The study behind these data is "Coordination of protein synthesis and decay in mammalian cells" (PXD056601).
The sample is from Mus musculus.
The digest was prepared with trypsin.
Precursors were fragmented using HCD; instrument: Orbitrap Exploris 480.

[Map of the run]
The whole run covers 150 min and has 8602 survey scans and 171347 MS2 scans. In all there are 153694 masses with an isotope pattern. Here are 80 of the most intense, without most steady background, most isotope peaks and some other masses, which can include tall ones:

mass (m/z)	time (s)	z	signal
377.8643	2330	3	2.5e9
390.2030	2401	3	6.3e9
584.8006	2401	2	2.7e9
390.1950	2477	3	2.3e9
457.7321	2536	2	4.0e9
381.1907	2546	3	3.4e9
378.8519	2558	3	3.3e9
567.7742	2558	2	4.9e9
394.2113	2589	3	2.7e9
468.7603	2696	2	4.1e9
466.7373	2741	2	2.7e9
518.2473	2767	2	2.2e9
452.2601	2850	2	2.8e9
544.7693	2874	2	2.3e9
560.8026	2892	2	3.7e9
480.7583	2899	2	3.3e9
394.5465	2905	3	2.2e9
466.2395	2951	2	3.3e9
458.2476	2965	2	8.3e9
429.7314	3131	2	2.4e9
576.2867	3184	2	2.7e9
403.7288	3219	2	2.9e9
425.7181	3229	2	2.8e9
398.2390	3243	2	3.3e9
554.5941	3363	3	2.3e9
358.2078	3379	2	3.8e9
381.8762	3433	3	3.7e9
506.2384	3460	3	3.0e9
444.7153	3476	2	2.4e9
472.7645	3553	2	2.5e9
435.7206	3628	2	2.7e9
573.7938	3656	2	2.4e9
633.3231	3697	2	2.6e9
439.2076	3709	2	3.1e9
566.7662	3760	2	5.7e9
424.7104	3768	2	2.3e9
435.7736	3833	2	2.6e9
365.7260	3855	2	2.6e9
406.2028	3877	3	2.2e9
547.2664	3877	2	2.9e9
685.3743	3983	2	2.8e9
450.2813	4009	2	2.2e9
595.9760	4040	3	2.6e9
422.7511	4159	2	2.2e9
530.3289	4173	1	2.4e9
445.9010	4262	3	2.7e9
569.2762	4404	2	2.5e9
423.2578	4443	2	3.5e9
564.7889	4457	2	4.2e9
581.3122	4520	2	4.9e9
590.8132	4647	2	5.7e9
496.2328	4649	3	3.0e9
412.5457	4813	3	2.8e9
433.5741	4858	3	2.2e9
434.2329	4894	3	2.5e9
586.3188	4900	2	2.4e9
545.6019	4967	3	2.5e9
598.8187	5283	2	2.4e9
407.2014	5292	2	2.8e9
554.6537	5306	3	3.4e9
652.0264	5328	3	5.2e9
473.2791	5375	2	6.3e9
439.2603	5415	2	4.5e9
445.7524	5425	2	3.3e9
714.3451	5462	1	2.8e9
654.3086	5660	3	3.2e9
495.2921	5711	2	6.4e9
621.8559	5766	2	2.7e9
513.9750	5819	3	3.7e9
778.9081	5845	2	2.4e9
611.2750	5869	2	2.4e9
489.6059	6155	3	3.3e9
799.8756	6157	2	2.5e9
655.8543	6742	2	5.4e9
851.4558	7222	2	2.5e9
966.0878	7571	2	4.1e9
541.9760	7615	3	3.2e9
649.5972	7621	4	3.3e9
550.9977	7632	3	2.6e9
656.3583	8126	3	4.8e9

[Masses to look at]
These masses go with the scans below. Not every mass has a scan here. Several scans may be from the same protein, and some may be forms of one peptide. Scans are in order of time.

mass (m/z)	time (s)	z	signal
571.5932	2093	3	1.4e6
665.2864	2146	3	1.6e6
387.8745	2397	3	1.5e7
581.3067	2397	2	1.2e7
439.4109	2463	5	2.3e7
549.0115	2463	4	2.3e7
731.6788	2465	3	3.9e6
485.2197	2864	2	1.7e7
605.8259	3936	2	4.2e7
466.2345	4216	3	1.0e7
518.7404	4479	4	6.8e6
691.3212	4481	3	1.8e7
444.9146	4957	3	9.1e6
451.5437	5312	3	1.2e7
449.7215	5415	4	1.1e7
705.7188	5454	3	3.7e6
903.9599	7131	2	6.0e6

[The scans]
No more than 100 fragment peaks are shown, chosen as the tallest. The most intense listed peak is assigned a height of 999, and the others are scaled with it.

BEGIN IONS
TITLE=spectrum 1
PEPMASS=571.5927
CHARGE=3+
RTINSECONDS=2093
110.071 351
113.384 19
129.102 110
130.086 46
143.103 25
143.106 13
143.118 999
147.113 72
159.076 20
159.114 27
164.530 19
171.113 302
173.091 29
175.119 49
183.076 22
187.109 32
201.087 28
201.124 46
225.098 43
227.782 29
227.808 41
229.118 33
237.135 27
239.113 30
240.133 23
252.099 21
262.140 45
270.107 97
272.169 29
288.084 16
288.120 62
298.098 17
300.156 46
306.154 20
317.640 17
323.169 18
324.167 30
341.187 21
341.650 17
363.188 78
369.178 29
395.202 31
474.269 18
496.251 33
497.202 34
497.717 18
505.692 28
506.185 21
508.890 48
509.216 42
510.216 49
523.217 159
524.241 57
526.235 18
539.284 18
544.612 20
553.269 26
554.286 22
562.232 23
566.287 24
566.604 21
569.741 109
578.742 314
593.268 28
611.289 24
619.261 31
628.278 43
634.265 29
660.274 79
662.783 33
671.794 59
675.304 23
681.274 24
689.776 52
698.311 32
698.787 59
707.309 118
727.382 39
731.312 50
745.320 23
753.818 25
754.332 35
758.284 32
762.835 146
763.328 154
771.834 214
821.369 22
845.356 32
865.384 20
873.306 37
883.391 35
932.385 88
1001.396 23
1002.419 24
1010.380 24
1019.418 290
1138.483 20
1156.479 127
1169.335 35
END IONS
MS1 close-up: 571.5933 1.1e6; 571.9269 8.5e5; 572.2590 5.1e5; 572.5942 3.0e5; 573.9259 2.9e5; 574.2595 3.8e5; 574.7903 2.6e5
Fragment ions:
ion	m/z
y1 +K	147.113
y2 +D	262.140
y3 +T	363.188
y4 +C[Carbamidomethyl]	523.217
y5 +H	660.274
y6 +A	731.312
y7 +N	845.356
y8 +S	932.385
y9 +S	1019.418
y9(2+)	510.216
y10 +H	1156.479
y10(2+)	578.742
y11(2+) +V	628.278
y12(2+) +S	671.794
y13(2+) +A	707.309
y14(2+) +E	771.834
y15(2+) +V	821.369
b2 +AV	171.113
b3 +E	300.156
y1-H2O	129.102
y1-NH3	130.086
y3-H2O(2+)	173.091
y4-NH3	506.185
y10-H2O(2+)	569.741
y12-H2O(2+)	662.783
y13-H2O(2+)	698.311
y14-H2O(2+)	762.835
y14-NH3(2+)	763.328
b6-H2O	539.284
a2	143.118
internal AS	159.076
internal SV-CO	159.114
internal EA-H2O	183.076
internal SV	187.109
internal EA	201.087
internal VE-CO	201.124
internal HS	225.098
internal VE	229.118
internal VH	237.135
internal EAS-H2O	270.107
internal EAS	288.120
internal HC[Carbamidomethyl]	298.098
internal SVH-H2O	306.154
internal SVH	324.167
internal ASVH	395.202
immonium H	110.071
Proposed peptide: AVEASVHSSNAHC[Carbamidomethyl]TDK
Confidence: 99%
Alternatives: none

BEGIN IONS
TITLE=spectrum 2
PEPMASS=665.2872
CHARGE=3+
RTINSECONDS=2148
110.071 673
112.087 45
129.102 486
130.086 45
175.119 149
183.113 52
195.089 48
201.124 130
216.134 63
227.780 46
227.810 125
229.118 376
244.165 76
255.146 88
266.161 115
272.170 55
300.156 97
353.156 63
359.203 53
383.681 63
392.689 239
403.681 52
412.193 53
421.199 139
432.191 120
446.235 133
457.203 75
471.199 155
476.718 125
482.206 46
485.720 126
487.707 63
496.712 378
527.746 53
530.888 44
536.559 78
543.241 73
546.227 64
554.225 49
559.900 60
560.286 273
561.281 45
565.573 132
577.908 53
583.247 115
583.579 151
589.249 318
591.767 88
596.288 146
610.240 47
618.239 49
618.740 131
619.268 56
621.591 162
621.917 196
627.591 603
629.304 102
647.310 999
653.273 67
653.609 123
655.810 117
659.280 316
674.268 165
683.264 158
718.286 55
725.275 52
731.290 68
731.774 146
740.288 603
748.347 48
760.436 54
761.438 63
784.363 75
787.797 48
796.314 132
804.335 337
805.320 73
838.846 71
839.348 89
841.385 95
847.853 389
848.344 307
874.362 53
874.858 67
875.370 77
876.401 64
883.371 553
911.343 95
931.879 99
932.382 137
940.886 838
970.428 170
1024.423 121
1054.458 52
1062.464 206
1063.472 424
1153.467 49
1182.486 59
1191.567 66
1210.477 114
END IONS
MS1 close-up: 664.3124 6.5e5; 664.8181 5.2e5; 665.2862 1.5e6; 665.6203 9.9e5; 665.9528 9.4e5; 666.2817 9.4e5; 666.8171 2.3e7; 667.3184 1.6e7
Fragment ions:
ion	m/z
y1 +R	175.119
y2 +P	272.170
y3 +S	359.203
y4 +S	446.235
y5 +N	560.286
y6 +S	647.310
y7 +H	784.363
y7(2+)	392.689
y8 +G	841.385
y8(2+)	421.199
y9 +E	970.428
y9(2+)	485.720
y10(2+) +D	543.241
y11(2+) +E[Cation:Na]	618.740
y12(2+) +E	683.264
y13(2+) +N	740.288
y14(2+) +K	804.335
y15(2+) +S	847.853
y15(3+)	565.573
y16(2+) +A	883.371
y16(3+)	589.249
y17(2+) +D	940.886
y17(3+)	627.591
b2 +ID	229.118
b3 +A	300.156
b9	1024.423
b10 +E	1153.467
b11 +G	1210.477
b12(2+) +H	674.268
y2-NH3	255.146
y6-H2O	629.304
y7-H2O(2+)	383.681
y8-H2O(2+)	412.193
y9-H2O(2+)	476.718
y11-NH3(2+)	610.240
y13-H2O(2+)	731.290
y13-NH3(2+)	731.774
y15-H2O(2+)	838.846
y15-NH3(2+)	839.348
y16-H2O(2+)	874.362
y16-NH3(2+)	874.858
y17-H2O(2+)	931.879
y17-NH3(2+)	932.382
a2	201.124
a11	1182.486
parent-H2O(3+)	659.280
internal GH	195.089
internal SK	216.134
immonium H	110.071
immonium R-NH3	112.087
Proposed peptide: IDASKNEEDEGHSNSSPR and a sodium ion in place of a proton (+21.982 Da), position not fixed by the fragments
Confidence: 90%
Alternatives: none

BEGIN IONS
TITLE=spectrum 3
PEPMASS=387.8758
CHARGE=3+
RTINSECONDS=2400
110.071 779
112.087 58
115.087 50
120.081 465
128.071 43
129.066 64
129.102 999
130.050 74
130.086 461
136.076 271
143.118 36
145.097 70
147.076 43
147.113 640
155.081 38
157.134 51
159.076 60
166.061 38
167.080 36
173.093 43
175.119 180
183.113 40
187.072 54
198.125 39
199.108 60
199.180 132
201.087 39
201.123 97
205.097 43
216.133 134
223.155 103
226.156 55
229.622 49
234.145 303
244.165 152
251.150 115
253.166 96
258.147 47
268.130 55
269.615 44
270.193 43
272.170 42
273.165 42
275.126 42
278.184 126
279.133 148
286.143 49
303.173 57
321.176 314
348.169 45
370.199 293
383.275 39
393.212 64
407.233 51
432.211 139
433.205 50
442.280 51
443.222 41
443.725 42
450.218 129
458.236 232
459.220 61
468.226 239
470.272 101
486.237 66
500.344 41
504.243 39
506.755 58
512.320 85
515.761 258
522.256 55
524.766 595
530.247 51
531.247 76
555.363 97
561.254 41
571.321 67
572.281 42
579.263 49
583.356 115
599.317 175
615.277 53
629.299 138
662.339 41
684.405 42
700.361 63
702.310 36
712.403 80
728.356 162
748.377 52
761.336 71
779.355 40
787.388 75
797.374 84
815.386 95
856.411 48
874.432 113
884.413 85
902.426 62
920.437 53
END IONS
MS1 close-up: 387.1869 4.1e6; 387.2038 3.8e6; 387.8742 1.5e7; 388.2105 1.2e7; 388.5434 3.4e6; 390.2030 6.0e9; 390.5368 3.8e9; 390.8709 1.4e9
Fragment ions:
ion	m/z
y1 +K	147.113
y2 +S	234.145
y3 +S	321.176
y4 +E	450.218
y5 +E	579.263
y8(2+) +REA	468.226
y9(2+) +L	524.766
b3 +LLR	383.275
b4 +E	512.320
b5 +A	583.356
b6 +E	712.403
y1-H2O	129.102
y1-NH3	130.086
y2-H2O	216.133
y4-H2O	432.211
y5-H2O	561.254
y7-H2O	761.336
y8-H2O(2+)	459.220
y9-H2O(2+)	515.761
a2	199.180
a5	555.363
a6	684.405
internal LREA	470.272
immonium R-NH3	112.087
Proposed peptide: LLREAEESSK
Confidence: 99%
Alternatives: none

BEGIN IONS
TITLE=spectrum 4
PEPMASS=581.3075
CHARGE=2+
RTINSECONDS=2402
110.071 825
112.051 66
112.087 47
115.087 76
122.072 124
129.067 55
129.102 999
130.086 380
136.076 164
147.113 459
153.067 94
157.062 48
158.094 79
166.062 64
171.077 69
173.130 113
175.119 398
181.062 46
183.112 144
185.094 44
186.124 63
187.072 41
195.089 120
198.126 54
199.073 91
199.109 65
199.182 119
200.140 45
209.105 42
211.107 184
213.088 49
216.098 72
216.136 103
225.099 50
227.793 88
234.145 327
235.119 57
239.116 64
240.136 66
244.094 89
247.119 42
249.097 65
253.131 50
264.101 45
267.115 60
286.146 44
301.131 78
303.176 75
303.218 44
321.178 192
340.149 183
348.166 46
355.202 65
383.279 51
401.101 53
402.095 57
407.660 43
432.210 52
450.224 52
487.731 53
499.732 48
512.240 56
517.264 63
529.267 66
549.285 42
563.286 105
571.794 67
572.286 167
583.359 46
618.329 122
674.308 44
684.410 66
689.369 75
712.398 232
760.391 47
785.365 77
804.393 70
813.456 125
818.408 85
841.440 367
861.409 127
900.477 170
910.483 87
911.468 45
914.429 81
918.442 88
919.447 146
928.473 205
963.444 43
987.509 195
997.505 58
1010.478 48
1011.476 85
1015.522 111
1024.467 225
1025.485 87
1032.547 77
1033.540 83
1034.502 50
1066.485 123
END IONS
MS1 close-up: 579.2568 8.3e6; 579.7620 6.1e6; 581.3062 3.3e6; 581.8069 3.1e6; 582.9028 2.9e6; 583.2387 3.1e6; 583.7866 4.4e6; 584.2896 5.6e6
The same neutral mass as scan 3, in a different charge state and at about the same time. Recurring here: that scan's b3, b5, b6, y1, y2, y3 and y4.
Fragment ions:
ion	m/z
y1 +K	147.113
y2 +S	234.145
y3 +S	321.178
y4 +E	450.224
b3 +LLR	383.279
b5 +EA	583.359
b6 +E	712.398
b7 +E	841.440
b8 +S	928.473
b9 +S	1015.522
y1-H2O	129.102
y1-NH3	130.086
y2-H2O	216.136
y4-H2O	432.210
b9-H2O	997.505
a2	199.182
a6	684.410
a8	900.477
a9	987.509
immonium R-NH3	112.087
Proposed peptide: LLREAEESSK
Confidence: 99%
Alternatives: none

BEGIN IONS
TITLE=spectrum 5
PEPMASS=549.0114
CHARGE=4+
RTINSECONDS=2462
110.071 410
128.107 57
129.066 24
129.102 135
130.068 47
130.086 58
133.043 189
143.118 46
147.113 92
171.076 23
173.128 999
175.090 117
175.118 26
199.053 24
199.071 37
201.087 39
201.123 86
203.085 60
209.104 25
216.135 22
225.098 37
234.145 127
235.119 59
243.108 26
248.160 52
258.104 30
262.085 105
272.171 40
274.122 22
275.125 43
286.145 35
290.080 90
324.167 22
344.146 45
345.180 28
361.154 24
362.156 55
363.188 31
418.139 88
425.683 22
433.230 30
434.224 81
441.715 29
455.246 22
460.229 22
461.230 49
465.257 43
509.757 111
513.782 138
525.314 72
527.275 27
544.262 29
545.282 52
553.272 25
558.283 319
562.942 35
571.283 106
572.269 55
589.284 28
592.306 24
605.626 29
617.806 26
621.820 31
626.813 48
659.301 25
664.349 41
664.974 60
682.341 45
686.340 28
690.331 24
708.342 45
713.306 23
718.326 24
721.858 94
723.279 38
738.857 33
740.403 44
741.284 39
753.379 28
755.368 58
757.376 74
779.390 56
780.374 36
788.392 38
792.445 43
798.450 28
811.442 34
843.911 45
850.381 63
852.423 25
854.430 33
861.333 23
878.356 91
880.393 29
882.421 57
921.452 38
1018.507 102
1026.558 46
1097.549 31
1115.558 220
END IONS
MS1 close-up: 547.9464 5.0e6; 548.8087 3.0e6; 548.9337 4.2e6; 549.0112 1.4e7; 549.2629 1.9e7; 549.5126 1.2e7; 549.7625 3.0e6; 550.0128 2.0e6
Fragment ions:
ion	m/z
y1 +K	147.113
y2 +S	234.145
y3 +E	363.188
y4 +A	434.224
y5 +H	571.283
y5(2+)	286.145
y6 +H	708.342
y9 +AAA	921.452
y9(2+)	461.230
y10 +P	1018.507
y10(2+)	509.757
y11 +P	1115.558
y11(2+)	558.283
y12(2+) +H	626.813
y14(2+) +SH	738.857
y15(2+) +V	788.392
y16(2+) +Q	852.423
y18(3+) +C[Carbamidomethyl]E	664.974
b2 +SI	201.123
b3 +C[Carbamidomethyl]	361.154
y1-H2O	129.102
y1-NH3	130.086
y2-H2O	216.135
y3-H2O	345.180
y4-NH3(2+)	209.104
y5-H2O	553.272
y6-H2O	690.331
y11-H2O	1097.549
y12-H2O(2+)	617.806
y13-H2O(2+)	686.340
y16-NH3(2+)	843.911
a2	173.128
internal AE	201.087
internal SH	225.098
internal HP	235.119
internal C[Carbamidomethyl]E-CO	262.085
internal IC[Carbamidomethyl]	274.122
internal HH	275.125
internal C[Carbamidomethyl]E	290.080
internal VSH	324.167
internal SHH-H2O	344.146
internal SHH	362.156
internal C[Carbamidomethyl]EQ	418.139
internal PPAAAH	545.282
immonium H	110.071
immonium C(cam)	133.043
Proposed peptide: SIC[Carbamidomethyl]EQVSHHPPAAAHHAESK
Confidence: 99%
Alternatives: none

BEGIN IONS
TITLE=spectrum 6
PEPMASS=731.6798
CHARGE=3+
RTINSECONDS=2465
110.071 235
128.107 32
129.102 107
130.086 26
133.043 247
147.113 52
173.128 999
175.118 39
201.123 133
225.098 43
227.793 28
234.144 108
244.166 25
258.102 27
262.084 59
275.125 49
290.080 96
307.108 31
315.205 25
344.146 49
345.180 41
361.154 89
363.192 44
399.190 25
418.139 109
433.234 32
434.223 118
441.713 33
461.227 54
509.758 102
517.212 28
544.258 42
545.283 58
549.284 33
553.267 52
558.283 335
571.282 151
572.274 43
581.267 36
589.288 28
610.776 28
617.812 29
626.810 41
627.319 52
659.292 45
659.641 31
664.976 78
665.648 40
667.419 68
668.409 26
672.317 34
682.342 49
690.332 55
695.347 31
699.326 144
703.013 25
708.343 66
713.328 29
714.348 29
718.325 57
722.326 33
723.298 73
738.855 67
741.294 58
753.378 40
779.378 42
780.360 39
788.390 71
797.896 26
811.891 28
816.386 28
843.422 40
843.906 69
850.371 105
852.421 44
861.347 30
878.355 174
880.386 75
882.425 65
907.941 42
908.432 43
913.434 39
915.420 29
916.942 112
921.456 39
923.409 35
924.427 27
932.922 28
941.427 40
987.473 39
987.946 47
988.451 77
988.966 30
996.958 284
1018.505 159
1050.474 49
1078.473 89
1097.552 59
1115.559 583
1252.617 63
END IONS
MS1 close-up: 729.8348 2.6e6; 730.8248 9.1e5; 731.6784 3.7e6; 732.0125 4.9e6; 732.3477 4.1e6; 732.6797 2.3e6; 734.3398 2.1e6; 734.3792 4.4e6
Same neutral mass as scan 5, in a different charge state and at about the same time. Shared peaks include scan 5's y10(2+), y11, y11(2+), y12(2+), y14(2+), y15(2+), y16(2+) and y18(3+).
Fragment ions:
ion	m/z
y1 +K	147.113
y2 +S	234.144
y4 +AE	434.223
y5 +H	571.282
y6 +H	708.343
y7 +A	779.378
y9 +AA	921.456
y9(2+)	461.227
y10 +P	1018.505
y10(2+)	509.758
y11 +P	1115.559
y11(2+)	558.283
y12 +H	1252.617
y12(2+)	626.810
y13(2+) +H	695.347
y14(2+) +S	738.855
y15(2+) +V	788.390
y16(2+) +Q	852.421
y17(2+) +E	916.942
y18(2+) +C[Carbamidomethyl]	996.958
y18(3+)	664.976
b2 +SI	201.123
b3 +C[Carbamidomethyl]	361.154
b9	1078.473
b12(2+) +PPA	672.317
y1-H2O	129.102
y1-NH3	130.086
y3-H2O	345.180
y5-H2O	553.267
y6-H2O	690.332
y11-H2O	1097.552
y12-H2O(2+)	617.812
y16-H2O(2+)	843.422
y16-NH3(2+)	843.906
y17-H2O(2+)	907.941
y17-NH3(2+)	908.432
y18-H2O(2+)	987.946
y18-NH3(2+)	988.451
b8-H2O	923.409
a2	173.128
a9	1050.474
internal SH	225.098
internal C[Carbamidomethyl]E-CO	262.084
internal HH	275.125
internal C[Carbamidomethyl]E	290.080
internal C[Carbamidomethyl]EQ	418.139
internal PPAAAH	545.283
immonium H	110.071
immonium C(cam)	133.043
Proposed peptide: SIC[Carbamidomethyl]EQVSHHPPAAAHHAESK
Confidence: 99%
Alternatives: none

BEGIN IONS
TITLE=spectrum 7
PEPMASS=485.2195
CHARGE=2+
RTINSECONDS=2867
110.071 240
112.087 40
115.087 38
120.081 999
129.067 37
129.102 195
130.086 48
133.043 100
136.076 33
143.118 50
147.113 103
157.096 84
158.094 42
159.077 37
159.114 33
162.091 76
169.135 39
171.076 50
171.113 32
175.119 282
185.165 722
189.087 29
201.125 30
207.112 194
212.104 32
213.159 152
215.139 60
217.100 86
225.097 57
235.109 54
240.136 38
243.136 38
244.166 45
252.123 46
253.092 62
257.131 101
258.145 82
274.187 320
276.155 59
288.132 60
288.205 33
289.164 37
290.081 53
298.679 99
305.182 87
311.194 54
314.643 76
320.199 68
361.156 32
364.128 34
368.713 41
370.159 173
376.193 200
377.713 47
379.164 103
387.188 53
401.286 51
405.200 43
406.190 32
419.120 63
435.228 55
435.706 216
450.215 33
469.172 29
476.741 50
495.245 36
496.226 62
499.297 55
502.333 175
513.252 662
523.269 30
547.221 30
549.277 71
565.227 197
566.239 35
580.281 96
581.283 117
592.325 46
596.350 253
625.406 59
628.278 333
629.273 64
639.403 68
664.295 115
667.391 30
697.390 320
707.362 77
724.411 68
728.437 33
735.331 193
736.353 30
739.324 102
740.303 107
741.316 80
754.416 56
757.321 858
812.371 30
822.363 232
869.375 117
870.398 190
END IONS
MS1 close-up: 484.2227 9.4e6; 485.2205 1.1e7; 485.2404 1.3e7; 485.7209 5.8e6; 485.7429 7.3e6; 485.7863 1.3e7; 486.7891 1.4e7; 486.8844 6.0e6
Fragment ions:
ion	m/z
y1 +K	147.113
y2 +E	276.155
y3 +E	405.200
y4 +C[Carbamidomethyl]	565.227
y5 +V	664.295
y6 +A	735.331
y7 +S	822.363
b2 +FS	235.109
y1-H2O	129.102
y1-NH3	130.086
y2-H2O	258.145
y3-H2O	387.188
y4-H2O	547.221
b2-H2O	217.100
b3-H2O	288.132
a2	207.112
internal C[Carbamidomethyl]EE	419.120
immonium F	120.081
immonium C(cam)	133.043
Proposed peptide: FSAVC[Carbamidomethyl]EEK
Confidence: 99%
Alternatives: none

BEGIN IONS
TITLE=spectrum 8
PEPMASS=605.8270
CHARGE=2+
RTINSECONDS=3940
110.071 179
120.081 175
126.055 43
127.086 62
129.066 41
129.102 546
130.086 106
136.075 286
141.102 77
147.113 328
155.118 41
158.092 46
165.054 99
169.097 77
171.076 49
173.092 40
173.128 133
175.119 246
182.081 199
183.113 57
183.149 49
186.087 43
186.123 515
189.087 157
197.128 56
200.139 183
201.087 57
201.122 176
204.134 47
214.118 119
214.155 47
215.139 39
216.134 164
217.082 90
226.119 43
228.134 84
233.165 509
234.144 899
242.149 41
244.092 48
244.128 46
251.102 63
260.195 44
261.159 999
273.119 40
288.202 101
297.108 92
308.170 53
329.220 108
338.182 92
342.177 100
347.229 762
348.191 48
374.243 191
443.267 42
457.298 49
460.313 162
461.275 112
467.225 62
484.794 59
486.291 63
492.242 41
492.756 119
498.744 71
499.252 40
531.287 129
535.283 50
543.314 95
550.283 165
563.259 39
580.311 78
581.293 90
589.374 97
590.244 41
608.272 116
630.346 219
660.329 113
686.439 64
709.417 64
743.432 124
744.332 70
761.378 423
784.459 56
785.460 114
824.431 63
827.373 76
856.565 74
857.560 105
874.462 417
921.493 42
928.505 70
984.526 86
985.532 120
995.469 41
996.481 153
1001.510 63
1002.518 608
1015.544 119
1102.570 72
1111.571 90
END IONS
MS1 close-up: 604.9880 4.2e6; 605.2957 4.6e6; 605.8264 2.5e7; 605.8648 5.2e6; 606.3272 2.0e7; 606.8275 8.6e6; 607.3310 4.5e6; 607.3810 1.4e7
Fragment ions: nothing assigned
Proposed peptide: unidentified

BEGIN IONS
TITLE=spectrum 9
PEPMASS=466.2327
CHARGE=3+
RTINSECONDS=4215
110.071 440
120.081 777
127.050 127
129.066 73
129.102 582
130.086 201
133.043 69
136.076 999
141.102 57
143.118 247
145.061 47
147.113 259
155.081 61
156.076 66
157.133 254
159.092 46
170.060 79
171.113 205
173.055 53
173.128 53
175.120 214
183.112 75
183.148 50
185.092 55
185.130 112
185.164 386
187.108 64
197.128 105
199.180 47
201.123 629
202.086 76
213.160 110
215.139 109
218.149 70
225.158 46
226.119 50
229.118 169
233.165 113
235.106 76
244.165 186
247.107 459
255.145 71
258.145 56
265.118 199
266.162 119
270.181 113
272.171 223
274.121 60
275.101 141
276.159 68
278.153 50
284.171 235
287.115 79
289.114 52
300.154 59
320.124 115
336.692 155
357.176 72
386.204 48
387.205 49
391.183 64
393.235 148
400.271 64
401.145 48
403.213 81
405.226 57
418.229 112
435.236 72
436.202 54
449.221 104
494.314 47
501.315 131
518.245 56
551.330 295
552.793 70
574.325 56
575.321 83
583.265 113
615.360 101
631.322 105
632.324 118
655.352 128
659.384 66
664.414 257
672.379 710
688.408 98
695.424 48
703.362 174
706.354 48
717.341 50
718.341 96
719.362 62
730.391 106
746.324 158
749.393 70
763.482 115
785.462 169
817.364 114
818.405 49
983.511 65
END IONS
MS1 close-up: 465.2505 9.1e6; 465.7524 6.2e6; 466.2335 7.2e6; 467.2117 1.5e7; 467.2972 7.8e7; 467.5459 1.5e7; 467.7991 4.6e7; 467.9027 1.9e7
Fragment ions:
ion	m/z
y1 +R	175.120
y2 +P	272.171
y3 +K	400.271
y4 +T	501.315
y5 +N	615.360
y6 +G	672.379
y6(2+)	336.692
y7 +L	785.462
y7(2+)	393.235
y10(2+) +GDF	552.793
y2-NH3	255.145
y6-NH3	655.352
b2-H2O	275.101
a2	265.118
internal GDF	320.124
internal LGNT	386.204
immonium F	120.081
immonium Y	136.076
Proposed peptide: EYGDFLGNTKPR
Confidence: 99%
Alternatives: none

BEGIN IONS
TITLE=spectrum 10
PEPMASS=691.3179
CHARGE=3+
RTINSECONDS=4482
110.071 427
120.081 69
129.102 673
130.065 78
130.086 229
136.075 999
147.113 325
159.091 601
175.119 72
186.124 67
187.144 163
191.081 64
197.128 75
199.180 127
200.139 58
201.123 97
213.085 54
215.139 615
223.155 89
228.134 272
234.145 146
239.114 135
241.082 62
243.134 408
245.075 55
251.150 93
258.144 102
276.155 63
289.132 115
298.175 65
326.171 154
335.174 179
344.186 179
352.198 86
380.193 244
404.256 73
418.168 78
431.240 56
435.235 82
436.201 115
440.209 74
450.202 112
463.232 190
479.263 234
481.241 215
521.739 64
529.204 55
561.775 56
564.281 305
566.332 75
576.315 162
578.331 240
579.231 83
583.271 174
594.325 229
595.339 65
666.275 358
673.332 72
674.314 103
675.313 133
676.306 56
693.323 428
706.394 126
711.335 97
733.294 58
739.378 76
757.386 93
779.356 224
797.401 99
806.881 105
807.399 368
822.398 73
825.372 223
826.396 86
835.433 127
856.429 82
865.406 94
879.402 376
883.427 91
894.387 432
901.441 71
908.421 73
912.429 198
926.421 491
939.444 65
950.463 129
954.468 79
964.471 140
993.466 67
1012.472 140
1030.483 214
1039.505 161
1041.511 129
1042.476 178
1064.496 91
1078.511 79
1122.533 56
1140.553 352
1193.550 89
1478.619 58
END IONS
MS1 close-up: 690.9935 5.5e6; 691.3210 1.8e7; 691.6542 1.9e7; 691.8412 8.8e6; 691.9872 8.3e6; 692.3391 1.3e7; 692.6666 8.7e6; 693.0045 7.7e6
Fragment ions:
ion	m/z
y1 +K	147.113
y2 +E	276.155
y4 +C[Carbamidomethyl]K	564.281
y5 +E	693.323
y6 +W	879.402
y6(2+)	440.209
y7 +Y	1042.476
y7(2+)	521.739
y11	1478.619
b2 +EL	243.134
b4 +TH	481.241
b5 +I	594.325
b6 +Y	757.386
b8 +SG	901.441
b9 +E	1030.483
b10 +Y	1193.550
y1-H2O	129.102
y1-NH3	130.086
y2-H2O	258.144
y5-H2O	675.313
b3-H2O	326.171
b4-H2O	463.232
b5-H2O	576.315
b6-H2O	739.378
b8-H2O	883.427
b9-H2O	1012.472
a2	215.139
a5	566.332
internal HI-CO	223.155
internal TH	239.114
internal HI	251.150
internal C[Carbamidomethyl]K	289.132
internal LTH	352.198
immonium H	110.071
immonium Y	136.075
immonium W	159.091
Proposed peptide: ELTHIYSGEYWEC[Carbamidomethyl]KEK
Confidence: 99%
Alternatives: none
Further peaks fit a co-eluting peptide: LETLTNQFSDSK [z=2] - y2 234.145, y4 436.201, y5 583.271, y6 711.335, y7 825.372, y8 926.421, y9 1039.505, y10 1140.553

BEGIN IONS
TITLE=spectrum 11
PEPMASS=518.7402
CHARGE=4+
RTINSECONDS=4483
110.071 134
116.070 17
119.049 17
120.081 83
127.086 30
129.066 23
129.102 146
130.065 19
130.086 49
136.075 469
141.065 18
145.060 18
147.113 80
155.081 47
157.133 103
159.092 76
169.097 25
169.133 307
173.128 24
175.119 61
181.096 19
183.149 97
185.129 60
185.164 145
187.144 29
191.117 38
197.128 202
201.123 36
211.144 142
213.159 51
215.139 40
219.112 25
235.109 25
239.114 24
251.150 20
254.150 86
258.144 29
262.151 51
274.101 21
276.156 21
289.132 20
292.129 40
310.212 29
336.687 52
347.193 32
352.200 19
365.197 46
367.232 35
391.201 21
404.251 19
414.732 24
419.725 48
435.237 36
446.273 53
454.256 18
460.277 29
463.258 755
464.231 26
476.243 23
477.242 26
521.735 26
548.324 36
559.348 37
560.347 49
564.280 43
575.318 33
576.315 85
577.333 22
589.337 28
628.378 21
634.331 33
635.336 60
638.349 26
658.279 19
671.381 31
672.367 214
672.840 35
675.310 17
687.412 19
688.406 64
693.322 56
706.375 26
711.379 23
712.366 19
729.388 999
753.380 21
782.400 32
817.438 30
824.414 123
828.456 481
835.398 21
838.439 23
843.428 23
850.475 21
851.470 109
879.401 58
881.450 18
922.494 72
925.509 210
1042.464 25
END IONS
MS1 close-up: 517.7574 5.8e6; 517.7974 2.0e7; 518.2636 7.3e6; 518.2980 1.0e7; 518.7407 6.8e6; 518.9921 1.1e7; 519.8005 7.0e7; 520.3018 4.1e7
Same neutral mass as scan 10, at another charge and at about the same time. The peaks in common include that scan's y1, y2, y4, y5, y6, y7 and y7(2+).
Fragment ions:
ion	m/z
y1 +K	147.113
y2 +E	276.156
y3 +K	404.251
y4 +C[Carbamidomethyl]	564.280
y5 +E	693.322
y6 +W	879.401
y7 +Y	1042.464
y7(2+)	521.735
y10(2+) +SGE	658.279
y1-H2O	129.102
y1-NH3	130.086
y2-H2O	258.144
y5-H2O	675.310
b5-H2O	576.315
a2	215.139
immonium H	110.071
immonium Y	136.075
immonium W	159.092
Proposed peptide: ELTHIYSGEYWEC[Carbamidomethyl]KEK
Confidence: 99%
Alternatives: none
Further peaks fit a co-eluting peptide: LAYQVLAEK [z=2] - b2 185.129, y3 347.193, y4 460.277, y5 559.348, b5 575.318, b6 688.406

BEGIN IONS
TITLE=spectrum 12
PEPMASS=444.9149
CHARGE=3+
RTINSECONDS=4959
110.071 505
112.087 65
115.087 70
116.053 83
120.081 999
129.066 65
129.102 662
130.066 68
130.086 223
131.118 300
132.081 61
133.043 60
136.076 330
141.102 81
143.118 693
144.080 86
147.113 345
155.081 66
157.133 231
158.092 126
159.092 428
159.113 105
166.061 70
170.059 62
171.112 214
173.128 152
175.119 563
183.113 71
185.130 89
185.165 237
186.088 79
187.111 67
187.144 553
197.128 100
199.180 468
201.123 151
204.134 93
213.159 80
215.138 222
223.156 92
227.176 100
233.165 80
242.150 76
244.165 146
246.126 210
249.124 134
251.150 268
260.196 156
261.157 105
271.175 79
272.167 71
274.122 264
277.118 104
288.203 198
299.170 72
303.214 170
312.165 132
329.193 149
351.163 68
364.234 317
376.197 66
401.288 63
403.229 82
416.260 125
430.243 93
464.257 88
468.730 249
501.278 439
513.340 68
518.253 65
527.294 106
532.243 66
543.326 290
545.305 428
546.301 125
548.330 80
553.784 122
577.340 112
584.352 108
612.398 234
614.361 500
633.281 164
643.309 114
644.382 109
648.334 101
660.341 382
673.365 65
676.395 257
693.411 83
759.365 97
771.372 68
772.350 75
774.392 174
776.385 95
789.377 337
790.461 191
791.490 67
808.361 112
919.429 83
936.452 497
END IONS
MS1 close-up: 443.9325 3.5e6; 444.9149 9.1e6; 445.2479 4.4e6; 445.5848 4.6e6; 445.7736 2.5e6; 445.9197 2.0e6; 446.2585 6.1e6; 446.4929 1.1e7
Fragment ions:
ion	m/z
y1 +K	147.113
y2 +R	303.214
y4 +QD	546.301
y5 +N	660.341
y6 +E	789.377
y7 +F	936.452
y7(2+)	468.730
y9(2+) +GI	553.784
b2 +LL	227.176
y1-H2O	129.102
y1-NH3	130.086
y5-NH3	643.309
y6-H2O	771.372
y6-NH3	772.350
y7-NH3	919.429
a2	199.180
immonium R-NH3	112.087
immonium F	120.081
Proposed peptide: LLGIFENQDRK
Confidence: 99%
Alternatives: none

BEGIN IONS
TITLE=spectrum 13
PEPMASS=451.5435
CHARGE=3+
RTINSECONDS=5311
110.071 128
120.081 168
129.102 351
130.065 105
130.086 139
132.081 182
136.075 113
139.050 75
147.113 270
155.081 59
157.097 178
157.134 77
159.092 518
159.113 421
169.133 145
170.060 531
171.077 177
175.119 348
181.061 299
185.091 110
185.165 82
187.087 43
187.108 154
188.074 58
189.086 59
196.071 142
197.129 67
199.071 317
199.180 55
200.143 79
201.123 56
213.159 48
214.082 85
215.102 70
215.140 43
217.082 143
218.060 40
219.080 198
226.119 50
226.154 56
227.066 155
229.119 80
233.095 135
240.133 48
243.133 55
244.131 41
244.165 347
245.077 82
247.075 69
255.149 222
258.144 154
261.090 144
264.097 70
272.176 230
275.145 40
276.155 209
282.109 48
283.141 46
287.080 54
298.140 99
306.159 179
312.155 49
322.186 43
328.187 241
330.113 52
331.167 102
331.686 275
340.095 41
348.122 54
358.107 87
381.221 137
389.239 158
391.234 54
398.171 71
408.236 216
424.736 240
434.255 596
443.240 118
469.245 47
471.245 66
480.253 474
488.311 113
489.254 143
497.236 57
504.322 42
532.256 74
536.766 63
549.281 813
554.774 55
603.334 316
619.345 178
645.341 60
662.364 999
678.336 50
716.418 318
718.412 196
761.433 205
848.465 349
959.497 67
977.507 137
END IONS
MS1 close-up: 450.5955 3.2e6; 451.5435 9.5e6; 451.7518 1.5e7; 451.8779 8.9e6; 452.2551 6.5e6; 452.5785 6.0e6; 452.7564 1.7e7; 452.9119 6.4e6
Fragment ions:
ion	m/z
y1 +R	175.119
y2 +M	306.159
y3 +K	434.255
y4 +D	549.281
y4(2+)	275.145
y5 +L	662.364
y5(2+)	331.686
y6 +V	761.433
y6(2+)	381.221
y7 +S	848.465
y7(2+)	424.736
y8 +E	977.507
y8(2+)	489.254
y9(2+) +M	554.774
b2 +ED	245.077
y4-NH3	532.256
y5-NH3	645.341
y8-H2O	959.497
y8-H2O(2+)	480.253
b2-H2O	227.066
b3-H2O	358.107
a2	217.082
a3	348.122
internal VLD	328.187
Proposed peptide: EDMESVLDKMR
Confidence: 99%
Alternatives: none

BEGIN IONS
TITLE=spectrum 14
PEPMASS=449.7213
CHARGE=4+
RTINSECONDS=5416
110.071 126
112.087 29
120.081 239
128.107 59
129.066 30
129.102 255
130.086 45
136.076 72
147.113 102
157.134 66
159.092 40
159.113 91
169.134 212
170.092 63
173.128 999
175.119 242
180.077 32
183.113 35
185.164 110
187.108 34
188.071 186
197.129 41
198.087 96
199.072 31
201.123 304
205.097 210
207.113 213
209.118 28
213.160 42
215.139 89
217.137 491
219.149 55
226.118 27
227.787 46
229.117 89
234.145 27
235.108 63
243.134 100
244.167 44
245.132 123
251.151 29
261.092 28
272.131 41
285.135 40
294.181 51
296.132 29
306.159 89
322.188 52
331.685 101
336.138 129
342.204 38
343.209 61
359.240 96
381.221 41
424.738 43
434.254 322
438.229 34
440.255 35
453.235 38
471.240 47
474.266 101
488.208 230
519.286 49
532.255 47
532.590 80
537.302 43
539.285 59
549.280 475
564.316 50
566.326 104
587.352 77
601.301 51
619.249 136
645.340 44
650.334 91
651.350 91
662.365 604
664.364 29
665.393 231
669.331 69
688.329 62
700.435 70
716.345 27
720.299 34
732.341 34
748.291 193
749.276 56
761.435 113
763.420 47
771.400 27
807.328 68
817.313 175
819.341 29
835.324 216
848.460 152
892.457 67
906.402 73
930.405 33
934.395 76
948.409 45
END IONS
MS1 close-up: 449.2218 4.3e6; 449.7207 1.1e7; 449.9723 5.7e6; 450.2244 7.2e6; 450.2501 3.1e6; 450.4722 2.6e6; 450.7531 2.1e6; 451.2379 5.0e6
Compared with scan 13, the neutral mass is about 443.25 Da heavier. Shared peaks include scan 13's y3, y4, y5, y5(2+), y6, y6(2+), y7 and y7(2+). Shifted by that mass: scan 13's b2 to 688.329 (b6 here).
Fragment ions:
ion	m/z
y1 +R	175.119
y2 +M	306.159
y3 +K	434.254
y4 +D	549.280
y5 +L	662.365
y5(2+)	331.685
y6 +V	761.435
y6(2+)	381.221
y7 +S	848.460
y7(2+)	424.738
y13(3+)	532.590
b2 +SL	201.123
b6	688.329
b8 +ME	948.409
y3-NH3(2+)	209.118
y4-NH3	532.255
y5-NH3	645.340
b2-H2O	183.113
b8-H2O	930.405
a2	173.128
internal SRED	488.208
immonium R-NH3	112.087
Proposed peptide: SLSREDMESVLDKMR
Confidence: 99%
Alternatives: none

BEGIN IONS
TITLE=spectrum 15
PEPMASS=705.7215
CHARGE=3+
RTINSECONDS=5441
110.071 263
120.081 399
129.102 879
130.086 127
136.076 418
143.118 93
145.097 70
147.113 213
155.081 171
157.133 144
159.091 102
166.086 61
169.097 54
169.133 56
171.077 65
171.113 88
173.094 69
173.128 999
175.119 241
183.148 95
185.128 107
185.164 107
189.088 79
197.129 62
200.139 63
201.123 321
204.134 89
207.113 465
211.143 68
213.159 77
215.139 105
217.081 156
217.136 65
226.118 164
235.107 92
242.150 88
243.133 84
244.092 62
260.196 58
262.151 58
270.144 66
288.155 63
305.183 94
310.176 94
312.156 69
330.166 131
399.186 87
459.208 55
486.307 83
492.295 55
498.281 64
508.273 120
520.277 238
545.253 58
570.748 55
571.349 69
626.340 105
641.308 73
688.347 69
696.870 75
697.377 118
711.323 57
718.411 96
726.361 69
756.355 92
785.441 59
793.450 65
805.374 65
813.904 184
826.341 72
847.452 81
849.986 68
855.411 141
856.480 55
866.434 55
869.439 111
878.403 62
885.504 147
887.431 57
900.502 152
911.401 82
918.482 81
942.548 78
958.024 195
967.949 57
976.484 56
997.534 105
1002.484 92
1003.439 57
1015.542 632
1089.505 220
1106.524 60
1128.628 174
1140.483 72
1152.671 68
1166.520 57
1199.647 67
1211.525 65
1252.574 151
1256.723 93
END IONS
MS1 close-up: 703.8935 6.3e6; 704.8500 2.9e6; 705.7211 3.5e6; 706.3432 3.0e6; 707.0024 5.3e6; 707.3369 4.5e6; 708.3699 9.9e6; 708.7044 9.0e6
Fragment ions:
ion	m/z
y1 +K	147.113
y2 +I	260.196
y6	718.411
y7 +E	847.452
y8 +A	918.482
y9 +P	1015.542
y9(2+)	508.273
y10 +L	1128.628
y11 +K	1256.723
y14(2+) +ESL	793.450
y15(2+) +L	849.986
y17(2+) +SE	958.024
b2 +SL	201.123
b3 +S	288.155
y1-H2O	129.102
y1-NH3	130.086
y9-H2O	997.534
b3-H2O	270.144
b4-H2O	399.186
b6-H2O	641.308
b12-NH3(2+)	626.340
a2	173.128
internal LSE-H2O	312.156
internal LSE	330.166
internal SELE	459.208
Proposed peptide: SLSELESLKLPAESNEKIK
Confidence: 99%
Alternatives: none

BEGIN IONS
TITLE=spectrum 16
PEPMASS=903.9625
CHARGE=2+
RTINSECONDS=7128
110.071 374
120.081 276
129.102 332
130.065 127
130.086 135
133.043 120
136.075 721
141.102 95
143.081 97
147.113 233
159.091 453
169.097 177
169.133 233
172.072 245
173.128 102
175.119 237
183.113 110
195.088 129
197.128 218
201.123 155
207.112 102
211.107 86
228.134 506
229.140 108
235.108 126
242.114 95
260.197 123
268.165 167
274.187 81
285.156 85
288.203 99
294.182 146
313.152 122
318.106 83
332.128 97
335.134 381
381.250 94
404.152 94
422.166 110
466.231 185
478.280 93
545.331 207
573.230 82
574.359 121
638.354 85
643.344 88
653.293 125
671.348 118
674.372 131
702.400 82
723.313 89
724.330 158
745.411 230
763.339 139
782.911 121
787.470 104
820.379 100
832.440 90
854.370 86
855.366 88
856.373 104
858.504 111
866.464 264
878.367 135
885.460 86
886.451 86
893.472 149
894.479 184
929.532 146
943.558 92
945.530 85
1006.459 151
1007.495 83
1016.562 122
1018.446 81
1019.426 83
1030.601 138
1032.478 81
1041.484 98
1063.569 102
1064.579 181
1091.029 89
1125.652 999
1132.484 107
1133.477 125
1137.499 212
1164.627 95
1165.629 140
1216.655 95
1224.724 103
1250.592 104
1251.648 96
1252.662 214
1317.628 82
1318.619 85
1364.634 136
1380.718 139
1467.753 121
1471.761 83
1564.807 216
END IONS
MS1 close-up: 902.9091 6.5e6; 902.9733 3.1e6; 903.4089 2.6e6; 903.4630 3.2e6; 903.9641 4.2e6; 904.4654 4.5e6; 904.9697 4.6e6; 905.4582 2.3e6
Fragment ions: nothing assigned
Proposed peptide: no confident match

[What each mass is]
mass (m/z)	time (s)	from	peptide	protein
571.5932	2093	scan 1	AVEASVHSSNAHC[Carbamidomethyl]TDK	Elf2 (or a close relative)
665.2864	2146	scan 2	IDASKNEEDEGHSNSSPR and a sodium ion in place of a proton (+21.982 Da), position not fixed by the fragments	Hnrnpd
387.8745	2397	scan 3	LLREAEESSK	Srpra
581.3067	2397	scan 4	LLREAEESSK	Srpra
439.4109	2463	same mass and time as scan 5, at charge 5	SIC[Carbamidomethyl]EQVSHHPPAAAHHAESK	Osbp
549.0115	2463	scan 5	SIC[Carbamidomethyl]EQVSHHPPAAAHHAESK	Osbp
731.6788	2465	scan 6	SIC[Carbamidomethyl]EQVSHHPPAAAHHAESK	Osbp
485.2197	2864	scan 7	FSAVC[Carbamidomethyl]EEK	Washc3
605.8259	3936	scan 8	not assigned	-
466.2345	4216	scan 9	EYGDFLGNTKPR	Slc30a9
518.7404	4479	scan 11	ELTHIYSGEYWEC[Carbamidomethyl]KEK	Osbp
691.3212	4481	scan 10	ELTHIYSGEYWEC[Carbamidomethyl]KEK	Osbp
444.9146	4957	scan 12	LLGIFENQDRK	Nudt4
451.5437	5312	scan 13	EDMESVLDKMR	Srpra
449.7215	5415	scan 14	SLSREDMESVLDKMR	Srpra
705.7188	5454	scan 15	SLSELESLKLPAESNEKIK	Osbp
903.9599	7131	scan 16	not assigned	-

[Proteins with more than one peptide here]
- Scans 3, 4, 13 and 14: 3 peptides of Signal recognition particle receptor subunit alpha (Srpra, Q9DBG7). These scans cover residues 120-129 and 330-344 of its 636 residues.
- Scans 5, 6, 10, 11 and 15: 3 peptides of Oxysterol-binding protein 1 (Osbp, Q3B7Z2). These scans cover residues 236-254, 513-532 and 780-795 of its 805 residues.